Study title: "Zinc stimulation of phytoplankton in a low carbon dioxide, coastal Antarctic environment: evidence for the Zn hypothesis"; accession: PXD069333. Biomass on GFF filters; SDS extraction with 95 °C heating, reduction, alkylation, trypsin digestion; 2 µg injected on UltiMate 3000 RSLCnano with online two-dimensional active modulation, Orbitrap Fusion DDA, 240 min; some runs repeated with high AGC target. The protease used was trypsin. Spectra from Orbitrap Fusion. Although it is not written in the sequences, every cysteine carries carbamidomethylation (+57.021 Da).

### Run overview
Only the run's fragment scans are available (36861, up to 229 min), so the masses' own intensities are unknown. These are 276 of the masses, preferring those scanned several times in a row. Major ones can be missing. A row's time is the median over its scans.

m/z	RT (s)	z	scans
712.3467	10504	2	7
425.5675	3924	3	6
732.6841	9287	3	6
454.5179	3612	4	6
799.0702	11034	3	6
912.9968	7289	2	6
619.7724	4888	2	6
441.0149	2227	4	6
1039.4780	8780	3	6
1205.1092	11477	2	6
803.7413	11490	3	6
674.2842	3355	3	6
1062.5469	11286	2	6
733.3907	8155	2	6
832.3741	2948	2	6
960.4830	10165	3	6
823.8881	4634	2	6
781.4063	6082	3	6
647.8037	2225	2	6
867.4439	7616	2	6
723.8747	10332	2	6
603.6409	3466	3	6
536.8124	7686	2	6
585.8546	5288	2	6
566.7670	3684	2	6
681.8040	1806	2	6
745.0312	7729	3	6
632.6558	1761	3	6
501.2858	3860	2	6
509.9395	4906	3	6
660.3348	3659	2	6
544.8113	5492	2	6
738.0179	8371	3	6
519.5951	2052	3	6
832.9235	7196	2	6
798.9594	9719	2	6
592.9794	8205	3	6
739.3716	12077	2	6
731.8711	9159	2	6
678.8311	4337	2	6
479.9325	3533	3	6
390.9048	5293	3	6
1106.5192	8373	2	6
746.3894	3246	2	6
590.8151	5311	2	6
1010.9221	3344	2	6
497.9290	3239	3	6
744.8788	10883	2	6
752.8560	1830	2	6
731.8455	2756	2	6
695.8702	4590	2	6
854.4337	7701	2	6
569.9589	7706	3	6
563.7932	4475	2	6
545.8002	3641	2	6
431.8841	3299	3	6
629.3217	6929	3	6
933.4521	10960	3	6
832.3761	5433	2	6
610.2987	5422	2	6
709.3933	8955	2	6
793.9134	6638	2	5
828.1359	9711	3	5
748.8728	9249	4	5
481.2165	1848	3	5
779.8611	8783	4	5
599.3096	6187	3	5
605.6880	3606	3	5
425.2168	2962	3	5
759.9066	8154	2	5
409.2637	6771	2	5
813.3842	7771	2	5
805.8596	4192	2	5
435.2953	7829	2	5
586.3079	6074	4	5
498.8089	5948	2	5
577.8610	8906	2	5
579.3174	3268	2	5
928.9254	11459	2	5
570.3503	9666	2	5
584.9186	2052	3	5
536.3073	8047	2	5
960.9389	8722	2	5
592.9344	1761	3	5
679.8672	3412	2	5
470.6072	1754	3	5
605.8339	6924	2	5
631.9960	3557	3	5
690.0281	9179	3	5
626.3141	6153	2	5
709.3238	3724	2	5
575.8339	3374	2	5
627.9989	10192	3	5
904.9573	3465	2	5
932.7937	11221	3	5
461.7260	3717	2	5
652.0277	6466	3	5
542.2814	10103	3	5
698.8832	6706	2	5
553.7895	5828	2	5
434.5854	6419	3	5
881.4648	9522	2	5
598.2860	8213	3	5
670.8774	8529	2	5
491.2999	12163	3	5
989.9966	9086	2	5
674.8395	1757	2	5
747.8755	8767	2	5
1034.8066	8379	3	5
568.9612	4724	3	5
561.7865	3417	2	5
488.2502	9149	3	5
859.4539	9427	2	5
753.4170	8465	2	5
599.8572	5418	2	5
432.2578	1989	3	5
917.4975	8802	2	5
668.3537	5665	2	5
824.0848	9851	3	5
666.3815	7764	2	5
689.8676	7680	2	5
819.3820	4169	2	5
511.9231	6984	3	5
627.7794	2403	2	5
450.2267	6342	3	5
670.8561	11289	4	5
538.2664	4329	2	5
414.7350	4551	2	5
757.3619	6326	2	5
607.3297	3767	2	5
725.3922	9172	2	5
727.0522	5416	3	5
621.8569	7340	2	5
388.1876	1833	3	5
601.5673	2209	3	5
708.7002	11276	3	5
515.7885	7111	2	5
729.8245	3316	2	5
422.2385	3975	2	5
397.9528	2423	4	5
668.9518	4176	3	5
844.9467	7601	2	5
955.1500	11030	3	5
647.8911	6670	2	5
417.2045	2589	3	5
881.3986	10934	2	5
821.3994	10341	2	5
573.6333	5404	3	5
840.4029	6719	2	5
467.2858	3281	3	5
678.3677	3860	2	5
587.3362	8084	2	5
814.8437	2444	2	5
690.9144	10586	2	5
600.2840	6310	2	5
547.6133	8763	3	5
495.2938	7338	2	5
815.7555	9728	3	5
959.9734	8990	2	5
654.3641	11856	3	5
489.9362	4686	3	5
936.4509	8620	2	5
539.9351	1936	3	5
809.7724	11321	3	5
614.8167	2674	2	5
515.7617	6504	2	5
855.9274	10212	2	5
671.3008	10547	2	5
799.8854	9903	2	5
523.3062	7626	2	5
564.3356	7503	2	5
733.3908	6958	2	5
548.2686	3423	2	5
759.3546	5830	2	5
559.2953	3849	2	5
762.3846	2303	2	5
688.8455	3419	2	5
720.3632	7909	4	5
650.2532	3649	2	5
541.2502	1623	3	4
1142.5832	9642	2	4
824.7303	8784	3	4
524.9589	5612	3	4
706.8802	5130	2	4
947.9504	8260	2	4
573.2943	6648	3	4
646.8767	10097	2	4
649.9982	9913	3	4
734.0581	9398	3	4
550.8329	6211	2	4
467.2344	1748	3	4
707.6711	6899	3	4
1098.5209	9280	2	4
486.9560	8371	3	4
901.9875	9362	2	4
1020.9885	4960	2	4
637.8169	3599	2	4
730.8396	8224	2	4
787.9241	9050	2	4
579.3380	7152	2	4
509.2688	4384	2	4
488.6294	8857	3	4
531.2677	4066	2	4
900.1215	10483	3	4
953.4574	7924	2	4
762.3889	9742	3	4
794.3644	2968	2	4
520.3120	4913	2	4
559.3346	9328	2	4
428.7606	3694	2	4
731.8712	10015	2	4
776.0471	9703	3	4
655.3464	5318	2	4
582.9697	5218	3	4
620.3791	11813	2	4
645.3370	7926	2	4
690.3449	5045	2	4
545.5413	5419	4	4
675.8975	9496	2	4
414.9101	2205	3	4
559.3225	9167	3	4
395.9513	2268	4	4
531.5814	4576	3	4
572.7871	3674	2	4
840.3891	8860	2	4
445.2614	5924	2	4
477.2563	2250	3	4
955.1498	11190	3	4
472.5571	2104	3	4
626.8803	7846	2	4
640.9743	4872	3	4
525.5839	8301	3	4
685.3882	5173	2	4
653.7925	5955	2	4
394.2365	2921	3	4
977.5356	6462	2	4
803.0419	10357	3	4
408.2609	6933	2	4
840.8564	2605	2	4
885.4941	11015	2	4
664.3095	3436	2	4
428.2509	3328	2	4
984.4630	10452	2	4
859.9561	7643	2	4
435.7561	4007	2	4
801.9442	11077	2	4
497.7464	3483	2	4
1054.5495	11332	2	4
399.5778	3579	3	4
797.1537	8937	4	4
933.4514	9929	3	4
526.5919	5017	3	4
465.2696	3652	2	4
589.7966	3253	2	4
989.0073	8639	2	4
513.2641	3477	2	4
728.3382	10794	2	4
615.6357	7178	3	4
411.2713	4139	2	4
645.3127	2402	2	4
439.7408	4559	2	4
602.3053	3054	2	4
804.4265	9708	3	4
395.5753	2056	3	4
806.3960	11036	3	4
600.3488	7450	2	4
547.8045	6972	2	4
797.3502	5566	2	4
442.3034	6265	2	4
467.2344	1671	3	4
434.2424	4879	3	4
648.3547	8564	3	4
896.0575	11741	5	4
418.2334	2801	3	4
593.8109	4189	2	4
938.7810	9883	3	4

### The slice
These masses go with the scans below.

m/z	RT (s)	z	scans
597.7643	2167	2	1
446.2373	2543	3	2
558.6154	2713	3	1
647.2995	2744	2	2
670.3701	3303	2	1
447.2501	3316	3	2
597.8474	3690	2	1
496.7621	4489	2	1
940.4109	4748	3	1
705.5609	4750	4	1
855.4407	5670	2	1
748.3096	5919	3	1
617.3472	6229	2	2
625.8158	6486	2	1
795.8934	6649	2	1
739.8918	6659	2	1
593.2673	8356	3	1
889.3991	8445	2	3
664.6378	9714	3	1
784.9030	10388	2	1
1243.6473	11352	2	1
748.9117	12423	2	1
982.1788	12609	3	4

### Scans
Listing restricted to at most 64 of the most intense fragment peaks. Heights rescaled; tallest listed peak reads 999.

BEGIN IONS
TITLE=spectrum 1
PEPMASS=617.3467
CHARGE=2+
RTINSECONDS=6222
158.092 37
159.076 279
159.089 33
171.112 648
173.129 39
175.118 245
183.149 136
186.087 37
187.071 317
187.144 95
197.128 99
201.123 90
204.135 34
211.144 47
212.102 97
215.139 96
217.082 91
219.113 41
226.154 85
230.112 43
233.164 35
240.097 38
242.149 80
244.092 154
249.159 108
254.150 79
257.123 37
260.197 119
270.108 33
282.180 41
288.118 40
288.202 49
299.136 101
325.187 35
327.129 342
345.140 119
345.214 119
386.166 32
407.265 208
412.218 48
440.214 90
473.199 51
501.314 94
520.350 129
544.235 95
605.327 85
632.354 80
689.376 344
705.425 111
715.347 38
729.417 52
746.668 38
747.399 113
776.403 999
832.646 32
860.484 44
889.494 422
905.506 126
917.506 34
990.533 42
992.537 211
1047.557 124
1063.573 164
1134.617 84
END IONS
Identified fragments:
260.197	y2 +LK
407.265	y3 +F
520.350	y4 +I
705.425	y6 +NA
905.506	y8 +EA
992.537	y9 +S
1063.573	y10 +A
1134.617	y11 +A
171.112	b2 +VA
242.149	b3 +A
440.214	b5-H2O
212.102	int AAS-H2O
230.112	int AAS
257.123	int ANA
270.108	int ASE-H2O
288.118	int ASE
386.166	int EANA
Match: VAASEANAIFLK
Certainty: near certain
Close rivals: nothing close

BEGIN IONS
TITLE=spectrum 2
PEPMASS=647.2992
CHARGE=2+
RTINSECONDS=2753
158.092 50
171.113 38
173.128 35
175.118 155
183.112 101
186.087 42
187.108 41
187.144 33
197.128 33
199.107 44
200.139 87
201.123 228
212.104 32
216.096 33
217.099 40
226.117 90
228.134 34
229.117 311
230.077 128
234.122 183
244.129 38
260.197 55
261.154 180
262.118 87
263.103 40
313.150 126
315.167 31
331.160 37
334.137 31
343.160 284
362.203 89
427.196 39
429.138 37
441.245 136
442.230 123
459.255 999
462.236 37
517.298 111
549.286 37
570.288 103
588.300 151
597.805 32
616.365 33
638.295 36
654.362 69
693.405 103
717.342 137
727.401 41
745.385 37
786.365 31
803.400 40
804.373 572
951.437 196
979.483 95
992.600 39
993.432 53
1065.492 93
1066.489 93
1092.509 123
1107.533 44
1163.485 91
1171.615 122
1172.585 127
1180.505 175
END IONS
Identified fragments:
261.154	y2 +NK
362.203	y3 +T
459.255	y4 +P
588.300	y5 +E
717.342	y6 +E
804.373	y7 +S
951.437	y8 +F
1065.492	y9 +N
1180.505	y10 +D
229.117	b2 +ID
343.160	b3 +N
244.129	y2-NH3
441.245	y4-H2O
442.230	y4-NH3
570.288	y5-H2O
786.365	y7-H2O
1163.485	y10-NH3
201.123	a2
315.167	a3
638.295	prec-H2O^2
171.113	int PT-CO
199.107	int PT
216.096	int TN
230.077	int DN
234.122	int NF-CO
262.118	int NF
313.150	int PTN
1066.489	y9 isotope
Match: IDNFSEEPTNK
Certainty: near certain
Close rivals: nothing close

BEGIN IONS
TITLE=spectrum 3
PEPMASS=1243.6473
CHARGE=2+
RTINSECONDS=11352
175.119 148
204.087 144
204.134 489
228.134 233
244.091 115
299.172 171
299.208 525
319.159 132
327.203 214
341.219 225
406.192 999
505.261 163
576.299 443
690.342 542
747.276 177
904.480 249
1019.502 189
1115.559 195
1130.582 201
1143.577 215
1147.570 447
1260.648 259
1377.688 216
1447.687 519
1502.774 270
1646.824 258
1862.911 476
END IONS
Identified fragments:
204.134	y2 +GK
319.159	y3 +D
406.192	y4 +S
505.261	y5 +V
576.299	y6 +A
690.342	y7 +N
904.480	y9 +TL
1019.502	y10 +D
1147.570	y11 +Q
1260.648	y12 +I
1646.824	y16
327.203	b4
299.208	a4
228.134	int LN
244.091	int QD
299.172	int LGQ
341.219	int GGIL
Match: VGGILGQGGTSIADIQDTLNAVSDGK
Certainty: very likely
Close rivals: nothing close

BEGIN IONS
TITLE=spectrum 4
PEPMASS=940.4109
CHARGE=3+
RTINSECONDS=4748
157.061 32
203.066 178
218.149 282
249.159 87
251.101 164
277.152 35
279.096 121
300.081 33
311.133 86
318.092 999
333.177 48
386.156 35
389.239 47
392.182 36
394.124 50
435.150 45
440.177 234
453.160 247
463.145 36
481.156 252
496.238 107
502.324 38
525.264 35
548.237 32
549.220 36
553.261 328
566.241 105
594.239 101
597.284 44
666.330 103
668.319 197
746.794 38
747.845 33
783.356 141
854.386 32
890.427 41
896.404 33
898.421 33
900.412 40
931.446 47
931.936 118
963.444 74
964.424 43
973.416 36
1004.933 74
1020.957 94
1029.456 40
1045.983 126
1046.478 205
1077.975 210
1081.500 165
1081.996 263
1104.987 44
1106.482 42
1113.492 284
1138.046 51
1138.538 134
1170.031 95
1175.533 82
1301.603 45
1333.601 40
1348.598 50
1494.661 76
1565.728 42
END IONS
Identified fragments:
218.149	y2 +AK
333.177	y3 +D
496.238	y4 +Y
597.284	y5 +T
668.319	y6 +A
783.356	y7 +D
392.182	y7^2
854.386	y8 +A
1175.533	y11 +PSH
747.845	y13^2 +YR
1565.728	y14 +A
963.444	y17^2 +M[Oxidation]NV
1020.957	y18^2 +D
1077.975	y19^2 +N
931.446	y17-CH4SO^2
1045.983	y19-CH4SO^2
1046.478	y19-CH4SO^2 isotope
Match: SGDYLENDM[Oxidation]NVAYRPSHADATYDAK
Certainty: near certain
Close rivals: nothing close

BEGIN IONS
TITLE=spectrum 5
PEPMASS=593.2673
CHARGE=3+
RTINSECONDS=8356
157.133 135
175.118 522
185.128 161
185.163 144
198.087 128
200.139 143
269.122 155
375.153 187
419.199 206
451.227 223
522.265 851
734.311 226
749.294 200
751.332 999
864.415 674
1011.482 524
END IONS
Identified fragments:
175.118	y1 +R
451.227	y3 +FE
522.265	y4 +A
751.332	y6 +ND
864.415	y7 +I
1011.482	y8 +F
734.311	y6-NH3
749.294	b7-H2O
Match: SMSIM[Oxidation]NSFINDAFER
Certainty: toss-up
Close rivals: SM[Oxidation]SIMNSFINDAFER [long shot]

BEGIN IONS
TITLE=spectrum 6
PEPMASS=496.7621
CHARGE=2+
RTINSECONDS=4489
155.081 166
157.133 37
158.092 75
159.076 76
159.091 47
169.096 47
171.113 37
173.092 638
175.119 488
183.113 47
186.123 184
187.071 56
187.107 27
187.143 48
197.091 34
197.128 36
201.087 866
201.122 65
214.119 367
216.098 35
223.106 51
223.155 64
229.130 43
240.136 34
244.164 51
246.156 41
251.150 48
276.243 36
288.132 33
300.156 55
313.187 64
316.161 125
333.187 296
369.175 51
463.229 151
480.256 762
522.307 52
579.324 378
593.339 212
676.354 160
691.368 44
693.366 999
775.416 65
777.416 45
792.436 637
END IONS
Identified fragments:
175.119	y1 +R
246.156	y2 +A
333.187	y3 +S
480.256	y4 +F
579.324	y5 +V
693.366	y6 +N
792.436	y7 +V
201.087	b2 +EA
300.156	b3 +V
158.092	y1-NH3
229.130	y2-NH3
316.161	y3-NH3
463.229	y4-NH3
775.416	y7-NH3
173.092	a2
159.076	int SA
171.113	int AV
186.123	int VN-CO
214.119	int VN
313.187	int VNV
Match: EAVNVFSAR
Certainty: near certain
Close rivals: nothing close

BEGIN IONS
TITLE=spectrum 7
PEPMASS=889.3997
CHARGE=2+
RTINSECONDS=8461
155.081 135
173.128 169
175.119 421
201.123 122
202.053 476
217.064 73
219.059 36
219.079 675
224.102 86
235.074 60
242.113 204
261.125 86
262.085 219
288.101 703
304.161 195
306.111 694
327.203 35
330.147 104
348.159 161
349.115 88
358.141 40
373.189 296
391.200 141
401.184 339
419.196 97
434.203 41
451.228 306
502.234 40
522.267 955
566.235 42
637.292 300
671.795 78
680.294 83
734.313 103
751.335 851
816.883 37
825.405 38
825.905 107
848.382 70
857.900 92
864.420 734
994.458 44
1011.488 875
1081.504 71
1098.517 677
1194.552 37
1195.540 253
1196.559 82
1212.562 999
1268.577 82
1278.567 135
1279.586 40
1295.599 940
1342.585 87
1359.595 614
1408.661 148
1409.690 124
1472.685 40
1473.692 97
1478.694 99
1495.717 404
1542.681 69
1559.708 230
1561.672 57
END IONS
Identified fragments:
175.119	y1 +R
304.161	y2 +E
451.228	y3 +F
522.267	y4 +A
637.292	y5 +D
751.335	y6 +N
864.420	y7 +I
1011.488	y8 +F
1098.517	y9 +S
1212.562	y10 +N
1359.595	y11 +M[Oxidation]
1472.685	y12 +I
1559.708	y13 +S
219.079	b2 +SM
306.111	b3 +S
419.196	b4 +I
566.235	b5 +M[Oxidation]
434.203	y3-NH3
734.313	y6-NH3
994.458	y8-NH3
1194.552	y10-H2O
1195.540	y10-NH3
1295.599	y11-CH4SO
671.795	y11-NH3^2
1495.717	y13-CH4SO
1542.681	y13-NH3
288.101	b3-H2O
401.184	b4-H2O
502.234	b5-CH4SO
391.200	a4
173.128	int SI-CO
201.123	int SI
261.125	int IM[Oxidation]
262.085	int M[Oxidation]N
330.147	int SIM[Oxidation]-H2O
348.159	int SIM[Oxidation]
349.115	int M[Oxidation]NS
Match: SMSIM[Oxidation]NSFINDAFER
Certainty: likely
Close rivals: nothing close

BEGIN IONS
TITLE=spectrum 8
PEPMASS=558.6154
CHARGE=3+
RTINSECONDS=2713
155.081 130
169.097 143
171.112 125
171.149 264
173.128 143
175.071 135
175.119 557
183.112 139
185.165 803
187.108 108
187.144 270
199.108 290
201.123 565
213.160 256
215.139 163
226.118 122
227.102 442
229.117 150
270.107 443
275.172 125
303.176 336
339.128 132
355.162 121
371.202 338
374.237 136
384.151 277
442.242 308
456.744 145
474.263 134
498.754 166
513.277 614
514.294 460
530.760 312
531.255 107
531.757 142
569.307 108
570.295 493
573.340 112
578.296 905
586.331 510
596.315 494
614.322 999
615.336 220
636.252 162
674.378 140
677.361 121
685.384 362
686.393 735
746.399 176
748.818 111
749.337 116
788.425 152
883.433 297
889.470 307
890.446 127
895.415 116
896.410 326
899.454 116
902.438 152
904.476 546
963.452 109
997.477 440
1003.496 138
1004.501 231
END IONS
Identified fragments:
374.237	y3 +NIK
578.296	y5 +GM[Oxidation]
677.361	y6 +V
963.452	y9 +GDN
530.760	y10^2 +P
371.202	b3 +RVD
442.242	b4 +A
513.277	b5 +A
614.322	b6 +T
883.433	b9 +PGD
997.477	b10 +N
514.294	y5-CH4SO
899.454	y9-CH4SO
498.754	y10-CH4SO^2
596.315	b6-H2O
586.331	a6
270.107	int PGD
384.151	int PGDN
Match: RVDAATPGDNVGM[Oxidation]NIK
Certainty: likely
Close rivals: nothing close

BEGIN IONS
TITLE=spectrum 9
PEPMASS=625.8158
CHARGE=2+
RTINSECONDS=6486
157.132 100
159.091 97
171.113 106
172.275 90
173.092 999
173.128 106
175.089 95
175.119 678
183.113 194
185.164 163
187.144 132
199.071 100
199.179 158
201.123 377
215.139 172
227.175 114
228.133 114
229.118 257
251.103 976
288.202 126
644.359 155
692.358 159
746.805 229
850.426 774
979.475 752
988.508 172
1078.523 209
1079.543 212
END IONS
Identified fragments:
175.119	y1 +R
288.202	y2 +L
692.358	y5 +CMI
850.426	y7 +SA
979.475	y8 +E
173.092	b2 +TA
171.113	int AV
199.179	int IL-CO
201.123	int VE-CO
227.175	int IL
229.118	int VE
Match: TAVESACMILR
Certainty: near certain
Close rivals: nothing close

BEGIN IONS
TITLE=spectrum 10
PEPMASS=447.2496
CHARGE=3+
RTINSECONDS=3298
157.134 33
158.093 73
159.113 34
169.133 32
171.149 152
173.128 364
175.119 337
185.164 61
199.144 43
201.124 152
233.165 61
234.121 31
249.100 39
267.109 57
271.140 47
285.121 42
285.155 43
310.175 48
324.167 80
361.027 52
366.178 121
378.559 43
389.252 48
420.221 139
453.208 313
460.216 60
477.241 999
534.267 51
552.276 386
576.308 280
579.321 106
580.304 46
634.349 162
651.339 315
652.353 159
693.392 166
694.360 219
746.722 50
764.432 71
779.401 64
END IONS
Identified fragments:
175.119	y1 +R
420.221	y4 +GST
477.241	y5 +G
576.308	y6 +V
324.167	b3 +SVH
651.339	b6 +DVI
764.432	b7 +L
158.093	y1-NH3
460.216	y5-NH3
159.113	a2
Match: SVHDVILVGGSTR
Certainty: likely
Close rivals: SVHDIVLVGGSTR [long shot]

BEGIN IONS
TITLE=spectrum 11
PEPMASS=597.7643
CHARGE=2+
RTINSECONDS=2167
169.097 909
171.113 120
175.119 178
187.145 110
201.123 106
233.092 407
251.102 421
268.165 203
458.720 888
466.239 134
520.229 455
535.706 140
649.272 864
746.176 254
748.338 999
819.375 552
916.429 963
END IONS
Identified fragments:
175.119	y1 +R
520.229	y4 +NAC
649.272	y5 +E
748.338	y6 +V
819.375	y7 +A
916.429	y8 +P
458.720	y8^2
251.102	a2
169.097	int PA
171.113	int AV
268.165	int PAV
Match: YDPAVENACR
Certainty: near certain
Close rivals: nothing close

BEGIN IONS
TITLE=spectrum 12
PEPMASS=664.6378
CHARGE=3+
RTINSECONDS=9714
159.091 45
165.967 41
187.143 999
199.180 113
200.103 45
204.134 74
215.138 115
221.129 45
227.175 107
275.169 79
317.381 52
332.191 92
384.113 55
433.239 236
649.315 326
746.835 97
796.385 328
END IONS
Identified fragments:
204.134	y2 +GK
275.169	y3 +A
332.191	y4 +G
433.239	y5 +T
649.315	y7 +SE
796.385	y8 +F
215.138	b2 +TI
187.143	a2
Match: TIGGGDDAFNTFFSETGAGK
Certainty: very likely
Close rivals: nothing close

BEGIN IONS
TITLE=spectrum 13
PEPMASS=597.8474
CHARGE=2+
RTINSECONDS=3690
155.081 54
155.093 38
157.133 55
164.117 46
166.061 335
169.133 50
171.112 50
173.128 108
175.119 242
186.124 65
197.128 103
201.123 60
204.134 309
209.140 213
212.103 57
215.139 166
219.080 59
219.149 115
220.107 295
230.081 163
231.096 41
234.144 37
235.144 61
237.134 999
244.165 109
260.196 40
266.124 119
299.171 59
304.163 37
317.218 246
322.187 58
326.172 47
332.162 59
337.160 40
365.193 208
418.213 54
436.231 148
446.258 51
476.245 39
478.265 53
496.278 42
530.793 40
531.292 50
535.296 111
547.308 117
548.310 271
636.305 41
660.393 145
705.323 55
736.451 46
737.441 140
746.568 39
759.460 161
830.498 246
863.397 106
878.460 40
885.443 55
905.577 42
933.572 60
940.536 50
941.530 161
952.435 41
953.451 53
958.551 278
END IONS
Identified fragments:
204.134	y2 +GK
317.218	y3 +L
446.258	y4 +E
547.308	y5 +T
660.393	y6 +L
759.460	y7 +V
830.498	y8 +A
958.551	y9 +Q
548.310	y10^2 +H
237.134	b2 +VH
365.193	b3 +Q
436.231	b4 +A
535.296	b5 +V
878.460	b8 +LTE
496.278	b9^2 +L
186.124	y2-H2O
322.187	y6-NH3^2
940.536	y9-H2O
941.530	y9-NH3
418.213	b4-H2O
209.140	a2
171.112	int AV
197.128	int LT-H2O
215.139	int LT
231.096	int TE
266.124	int HQ
299.171	int QAV
337.160	int HQA
Match: VHQAVLTELGK
Certainty: near certain
Close rivals: nothing close

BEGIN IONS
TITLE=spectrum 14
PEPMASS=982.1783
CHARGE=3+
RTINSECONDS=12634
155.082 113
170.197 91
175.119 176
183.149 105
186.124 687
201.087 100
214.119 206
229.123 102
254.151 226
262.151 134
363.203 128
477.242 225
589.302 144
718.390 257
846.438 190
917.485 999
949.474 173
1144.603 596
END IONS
Identified fragments:
175.119	y1 +R
262.151	y2 +S
363.203	y3 +T
477.242	y4 +N
718.390	y6 +QL
846.438	y7 +Q
917.485	y8 +A
1144.603	y10 +NI
214.119	b2 +NV
186.124	a2
155.082	int PG
254.151	int VPG
Match: NVPGVLGM[Oxidation]ITTLLGDM[Oxidation]GVNIAQQLNTSR
Certainty: very likely
Close rivals: nothing close

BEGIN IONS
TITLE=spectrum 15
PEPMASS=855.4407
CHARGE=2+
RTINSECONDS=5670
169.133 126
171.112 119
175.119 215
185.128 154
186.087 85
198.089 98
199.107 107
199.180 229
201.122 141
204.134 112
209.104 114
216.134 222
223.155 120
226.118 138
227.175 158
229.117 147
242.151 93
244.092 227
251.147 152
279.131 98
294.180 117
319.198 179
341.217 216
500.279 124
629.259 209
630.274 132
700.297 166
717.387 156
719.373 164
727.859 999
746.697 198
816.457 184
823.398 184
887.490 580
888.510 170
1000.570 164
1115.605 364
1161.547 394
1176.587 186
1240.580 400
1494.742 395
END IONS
Identified fragments:
175.119	y1 +R
717.387	y6
816.457	y7 +V
887.490	y8 +A
1000.570	y9 +I
1115.605	y10 +D
1494.742	y13 +SEY
216.134	b2 +SK
199.107	b2-NH3
Match: SKSEYDIAVIETQAR
Certainty: near certain
Close rivals: nothing close

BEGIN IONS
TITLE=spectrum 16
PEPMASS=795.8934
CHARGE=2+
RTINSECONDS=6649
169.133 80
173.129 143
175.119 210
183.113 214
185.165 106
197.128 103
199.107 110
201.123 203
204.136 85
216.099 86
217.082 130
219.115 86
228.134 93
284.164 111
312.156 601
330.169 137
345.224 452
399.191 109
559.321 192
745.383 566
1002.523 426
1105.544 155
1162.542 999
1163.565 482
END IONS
Identified fragments:
175.119	y1 +R
345.224	y3 +GL
559.321	y5 +VD
1002.523	y9
201.123	b2 +IS
330.169	b3 +E
183.113	b2-H2O
312.156	b3-H2O
173.129	a2
216.099	int SQ
217.082	int SE
Match: ISEVCSQLDVDGLR
Certainty: near certain
Close rivals: nothing close

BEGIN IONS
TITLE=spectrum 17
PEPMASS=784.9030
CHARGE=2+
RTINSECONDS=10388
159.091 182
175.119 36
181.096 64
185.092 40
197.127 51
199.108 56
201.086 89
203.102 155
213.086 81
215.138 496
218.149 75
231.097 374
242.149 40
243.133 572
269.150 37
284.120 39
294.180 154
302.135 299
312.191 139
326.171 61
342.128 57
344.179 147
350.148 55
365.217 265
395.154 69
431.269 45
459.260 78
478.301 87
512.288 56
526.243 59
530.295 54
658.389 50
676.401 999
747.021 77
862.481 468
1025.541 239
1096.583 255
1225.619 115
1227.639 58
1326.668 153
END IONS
Identified fragments:
218.149	y2 +AK
365.217	y3 +F
478.301	y4 +L
676.401	y6 +PT
862.481	y7 +W
1025.541	y8 +Y
1096.583	y9 +A
1225.619	y10 +E
1326.668	y11 +T
243.133	b2 +IE
344.179	b3 +T
658.389	y6-H2O
326.171	b3-H2O
215.138	a2
181.096	int PT-H2O
199.108	int PT
201.086	int EA
203.102	int ET-CO
213.086	int ET-H2O
231.097	int ET
294.180	int PTL-H2O
302.135	int TEA
312.191	int PTL
350.148	int YW
459.260	int PTLF
530.295	int PTLFA
159.091	W immonium
Match: IETEAYWPTLFAK
Certainty: near certain
Close rivals: nothing close

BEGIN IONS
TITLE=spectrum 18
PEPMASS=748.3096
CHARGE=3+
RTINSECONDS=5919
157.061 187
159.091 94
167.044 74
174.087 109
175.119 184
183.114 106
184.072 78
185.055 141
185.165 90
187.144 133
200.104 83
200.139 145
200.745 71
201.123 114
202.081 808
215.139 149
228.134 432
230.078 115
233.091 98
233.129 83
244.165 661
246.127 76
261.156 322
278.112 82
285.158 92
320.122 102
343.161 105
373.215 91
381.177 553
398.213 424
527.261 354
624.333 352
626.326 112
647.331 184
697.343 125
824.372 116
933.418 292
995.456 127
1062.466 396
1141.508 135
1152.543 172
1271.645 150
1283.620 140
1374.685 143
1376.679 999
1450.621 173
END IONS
Identified fragments:
261.156	y2 +NK
398.213	y3 +H
527.261	y4 +E
626.326	y5 +V
933.418	y7 +FC
1062.466	y8 +E
1450.621	y11 +DCI
202.081	b2 +SN
184.072	b2-H2O
185.055	b2-NH3
174.087	a2
Match: SNYNDAQDCIEFCVEHNK
Certainty: very likely
Close rivals: nothing close

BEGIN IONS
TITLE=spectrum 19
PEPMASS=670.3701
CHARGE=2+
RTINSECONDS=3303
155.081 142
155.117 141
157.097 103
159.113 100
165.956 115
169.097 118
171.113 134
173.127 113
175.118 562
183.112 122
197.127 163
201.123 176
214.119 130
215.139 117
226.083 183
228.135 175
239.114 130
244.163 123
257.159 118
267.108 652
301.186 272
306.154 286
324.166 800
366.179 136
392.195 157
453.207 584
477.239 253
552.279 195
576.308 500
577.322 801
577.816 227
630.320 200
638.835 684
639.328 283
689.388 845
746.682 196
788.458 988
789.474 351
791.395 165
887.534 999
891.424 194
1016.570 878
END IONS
Identified fragments: no ion series assigned
Match: unidentified

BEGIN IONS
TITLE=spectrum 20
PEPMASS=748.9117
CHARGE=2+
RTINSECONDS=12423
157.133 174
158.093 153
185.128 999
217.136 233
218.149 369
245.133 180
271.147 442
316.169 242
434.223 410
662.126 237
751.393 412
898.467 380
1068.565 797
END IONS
Identified fragments:
434.223	y4
751.393	y7 +GFL
898.467	y8 +F
1068.565	y10 +GI
185.128	b2 +LA
316.169	b3 +M
157.133	a2
217.136	int MI-CO
245.133	int MI
Match: LAMIGIFGFLAESK
Certainty: very likely
Close rivals: nothing close

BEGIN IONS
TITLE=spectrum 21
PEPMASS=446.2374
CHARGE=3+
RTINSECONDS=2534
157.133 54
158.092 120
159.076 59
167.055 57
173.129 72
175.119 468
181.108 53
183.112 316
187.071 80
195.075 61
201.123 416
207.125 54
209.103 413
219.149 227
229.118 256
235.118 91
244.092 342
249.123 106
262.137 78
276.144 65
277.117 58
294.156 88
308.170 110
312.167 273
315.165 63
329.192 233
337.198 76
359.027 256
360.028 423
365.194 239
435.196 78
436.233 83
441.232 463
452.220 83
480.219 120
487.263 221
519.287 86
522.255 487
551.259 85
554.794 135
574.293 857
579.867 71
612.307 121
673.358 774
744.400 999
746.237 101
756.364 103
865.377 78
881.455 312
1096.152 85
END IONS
Identified fragments:
175.119	y1 +R
329.192	y3 +PG
487.263	y5 +GT
574.293	y6 +S
673.358	y7 +V
744.400	y8 +A
881.455	y9 +H
441.232	y9^2
554.794	y12^2 +AGV
612.307	y13^2 +D
229.118	b2 +LD
158.092	y1-NH3
312.167	y3-NH3
201.123	a2
159.076	int GT
181.108	int HA-CO
187.071	int DA
209.103	int HA
244.092	int DAG
294.156	int GVH
308.170	int VHA
315.165	int AVSG
365.194	int AGVH
Match: LDAGVHAVSGTPGR
Certainty: near certain
Close rivals: nothing close

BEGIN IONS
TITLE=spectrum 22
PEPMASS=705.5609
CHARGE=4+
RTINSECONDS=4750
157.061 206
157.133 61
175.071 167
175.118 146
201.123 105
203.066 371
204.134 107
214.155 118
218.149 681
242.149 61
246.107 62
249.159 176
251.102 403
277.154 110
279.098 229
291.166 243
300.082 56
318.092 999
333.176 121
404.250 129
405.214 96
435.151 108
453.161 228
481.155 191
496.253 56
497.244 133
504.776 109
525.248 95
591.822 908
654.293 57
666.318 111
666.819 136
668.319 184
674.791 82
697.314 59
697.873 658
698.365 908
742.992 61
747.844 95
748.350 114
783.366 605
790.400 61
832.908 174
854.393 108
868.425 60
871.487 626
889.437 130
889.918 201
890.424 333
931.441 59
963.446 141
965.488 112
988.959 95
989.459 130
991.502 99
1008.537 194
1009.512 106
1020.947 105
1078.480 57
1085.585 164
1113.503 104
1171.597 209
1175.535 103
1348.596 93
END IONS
Same neutral mass as scan 4, at another charge and at about the same time. Shared peaks include scan 4's y3, y6, y7, y8, y11, y13^2, y17^2 and y18^2.
Identified fragments:
218.149	y2 +AK
333.176	y3 +D
668.319	y6 +ATY
783.366	y7 +D
854.393	y8 +A
1078.480	y10 +SH
1175.535	y11 +P
666.318	y12^2 +R
747.844	y13^2 +Y
832.908	y15^2 +VA
889.918	y16^2 +N
963.446	y17^2 +M[Oxidation]
1020.947	y18^2 +D
201.123	y2-NH3
931.441	y17-CH4SO^2
988.959	y18-CH4SO^2
666.819	y12^2 isotope
748.350	y13^2 isotope
890.424	y16^2 isotope
989.459	y18-CH4SO^2 isotope
Match: SGDYLENDM[Oxidation]NVAYRPSHADATYDAK
Certainty: near certain
Close rivals: nothing close

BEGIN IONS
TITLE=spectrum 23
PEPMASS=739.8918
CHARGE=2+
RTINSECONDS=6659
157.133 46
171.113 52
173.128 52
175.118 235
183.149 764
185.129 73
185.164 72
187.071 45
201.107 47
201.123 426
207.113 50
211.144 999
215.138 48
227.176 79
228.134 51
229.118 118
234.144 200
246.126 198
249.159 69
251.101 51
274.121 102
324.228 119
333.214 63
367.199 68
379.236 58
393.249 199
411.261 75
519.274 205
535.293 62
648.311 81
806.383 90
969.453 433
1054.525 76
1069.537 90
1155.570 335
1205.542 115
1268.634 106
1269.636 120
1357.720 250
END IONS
Identified fragments:
234.144	y2 +SK
333.214	y3 +V
519.274	y5 +GE
648.311	y6 +E
806.383	y8 +SA
969.453	y9 +Y
1268.634	y12 +ISV
211.144	b2 +PL
324.228	b3 +I
411.261	b4 +S
393.249	b4-H2O
183.149	a2
173.128	int IS-CO
187.071	int EG
201.123	int IS
227.176	int LI
229.118	int EV
251.101	int YS
1269.636	y12 isotope
Match: PLISVYSAEGEVSK
Certainty: near certain
Close rivals: nothing close

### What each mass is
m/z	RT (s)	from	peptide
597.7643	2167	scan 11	YDPAVENACR
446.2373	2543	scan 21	LDAGVHAVSGTPGR
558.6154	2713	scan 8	RVDAATPGDNVGM[Oxidation]NIK (uncertain)
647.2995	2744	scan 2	IDNFSEEPTNK
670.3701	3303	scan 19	unknown
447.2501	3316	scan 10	SVHDVILVGGSTR (uncertain)
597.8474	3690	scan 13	VHQAVLTELGK
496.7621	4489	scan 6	EAVNVFSAR
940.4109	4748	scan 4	SGDYLENDM[Oxidation]NVAYRPSHADATYDAK
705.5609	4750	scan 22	SGDYLENDM[Oxidation]NVAYRPSHADATYDAK
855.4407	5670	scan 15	SKSEYDIAVIETQAR
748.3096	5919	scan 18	SNYNDAQDCIEFCVEHNK
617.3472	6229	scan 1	VAASEANAIFLK
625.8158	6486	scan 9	TAVESACMILR
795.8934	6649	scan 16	ISEVCSQLDVDGLR
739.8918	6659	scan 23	PLISVYSAEGEVSK
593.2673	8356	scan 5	SMSIM[Oxidation]NSFINDAFER (only a guess)
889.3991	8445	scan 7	SMSIM[Oxidation]NSFINDAFER (uncertain)
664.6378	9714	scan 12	TIGGGDDAFNTFFSETGAGK
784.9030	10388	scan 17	IETEAYWPTLFAK
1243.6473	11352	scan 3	VGGILGQGGTSIADIQDTLNAVSDGK
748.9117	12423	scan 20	LAMIGIFGFLAESK
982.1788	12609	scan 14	NVPGVLGM[Oxidation]ITTLLGDM[Oxidation]GVNIAQQLNTSR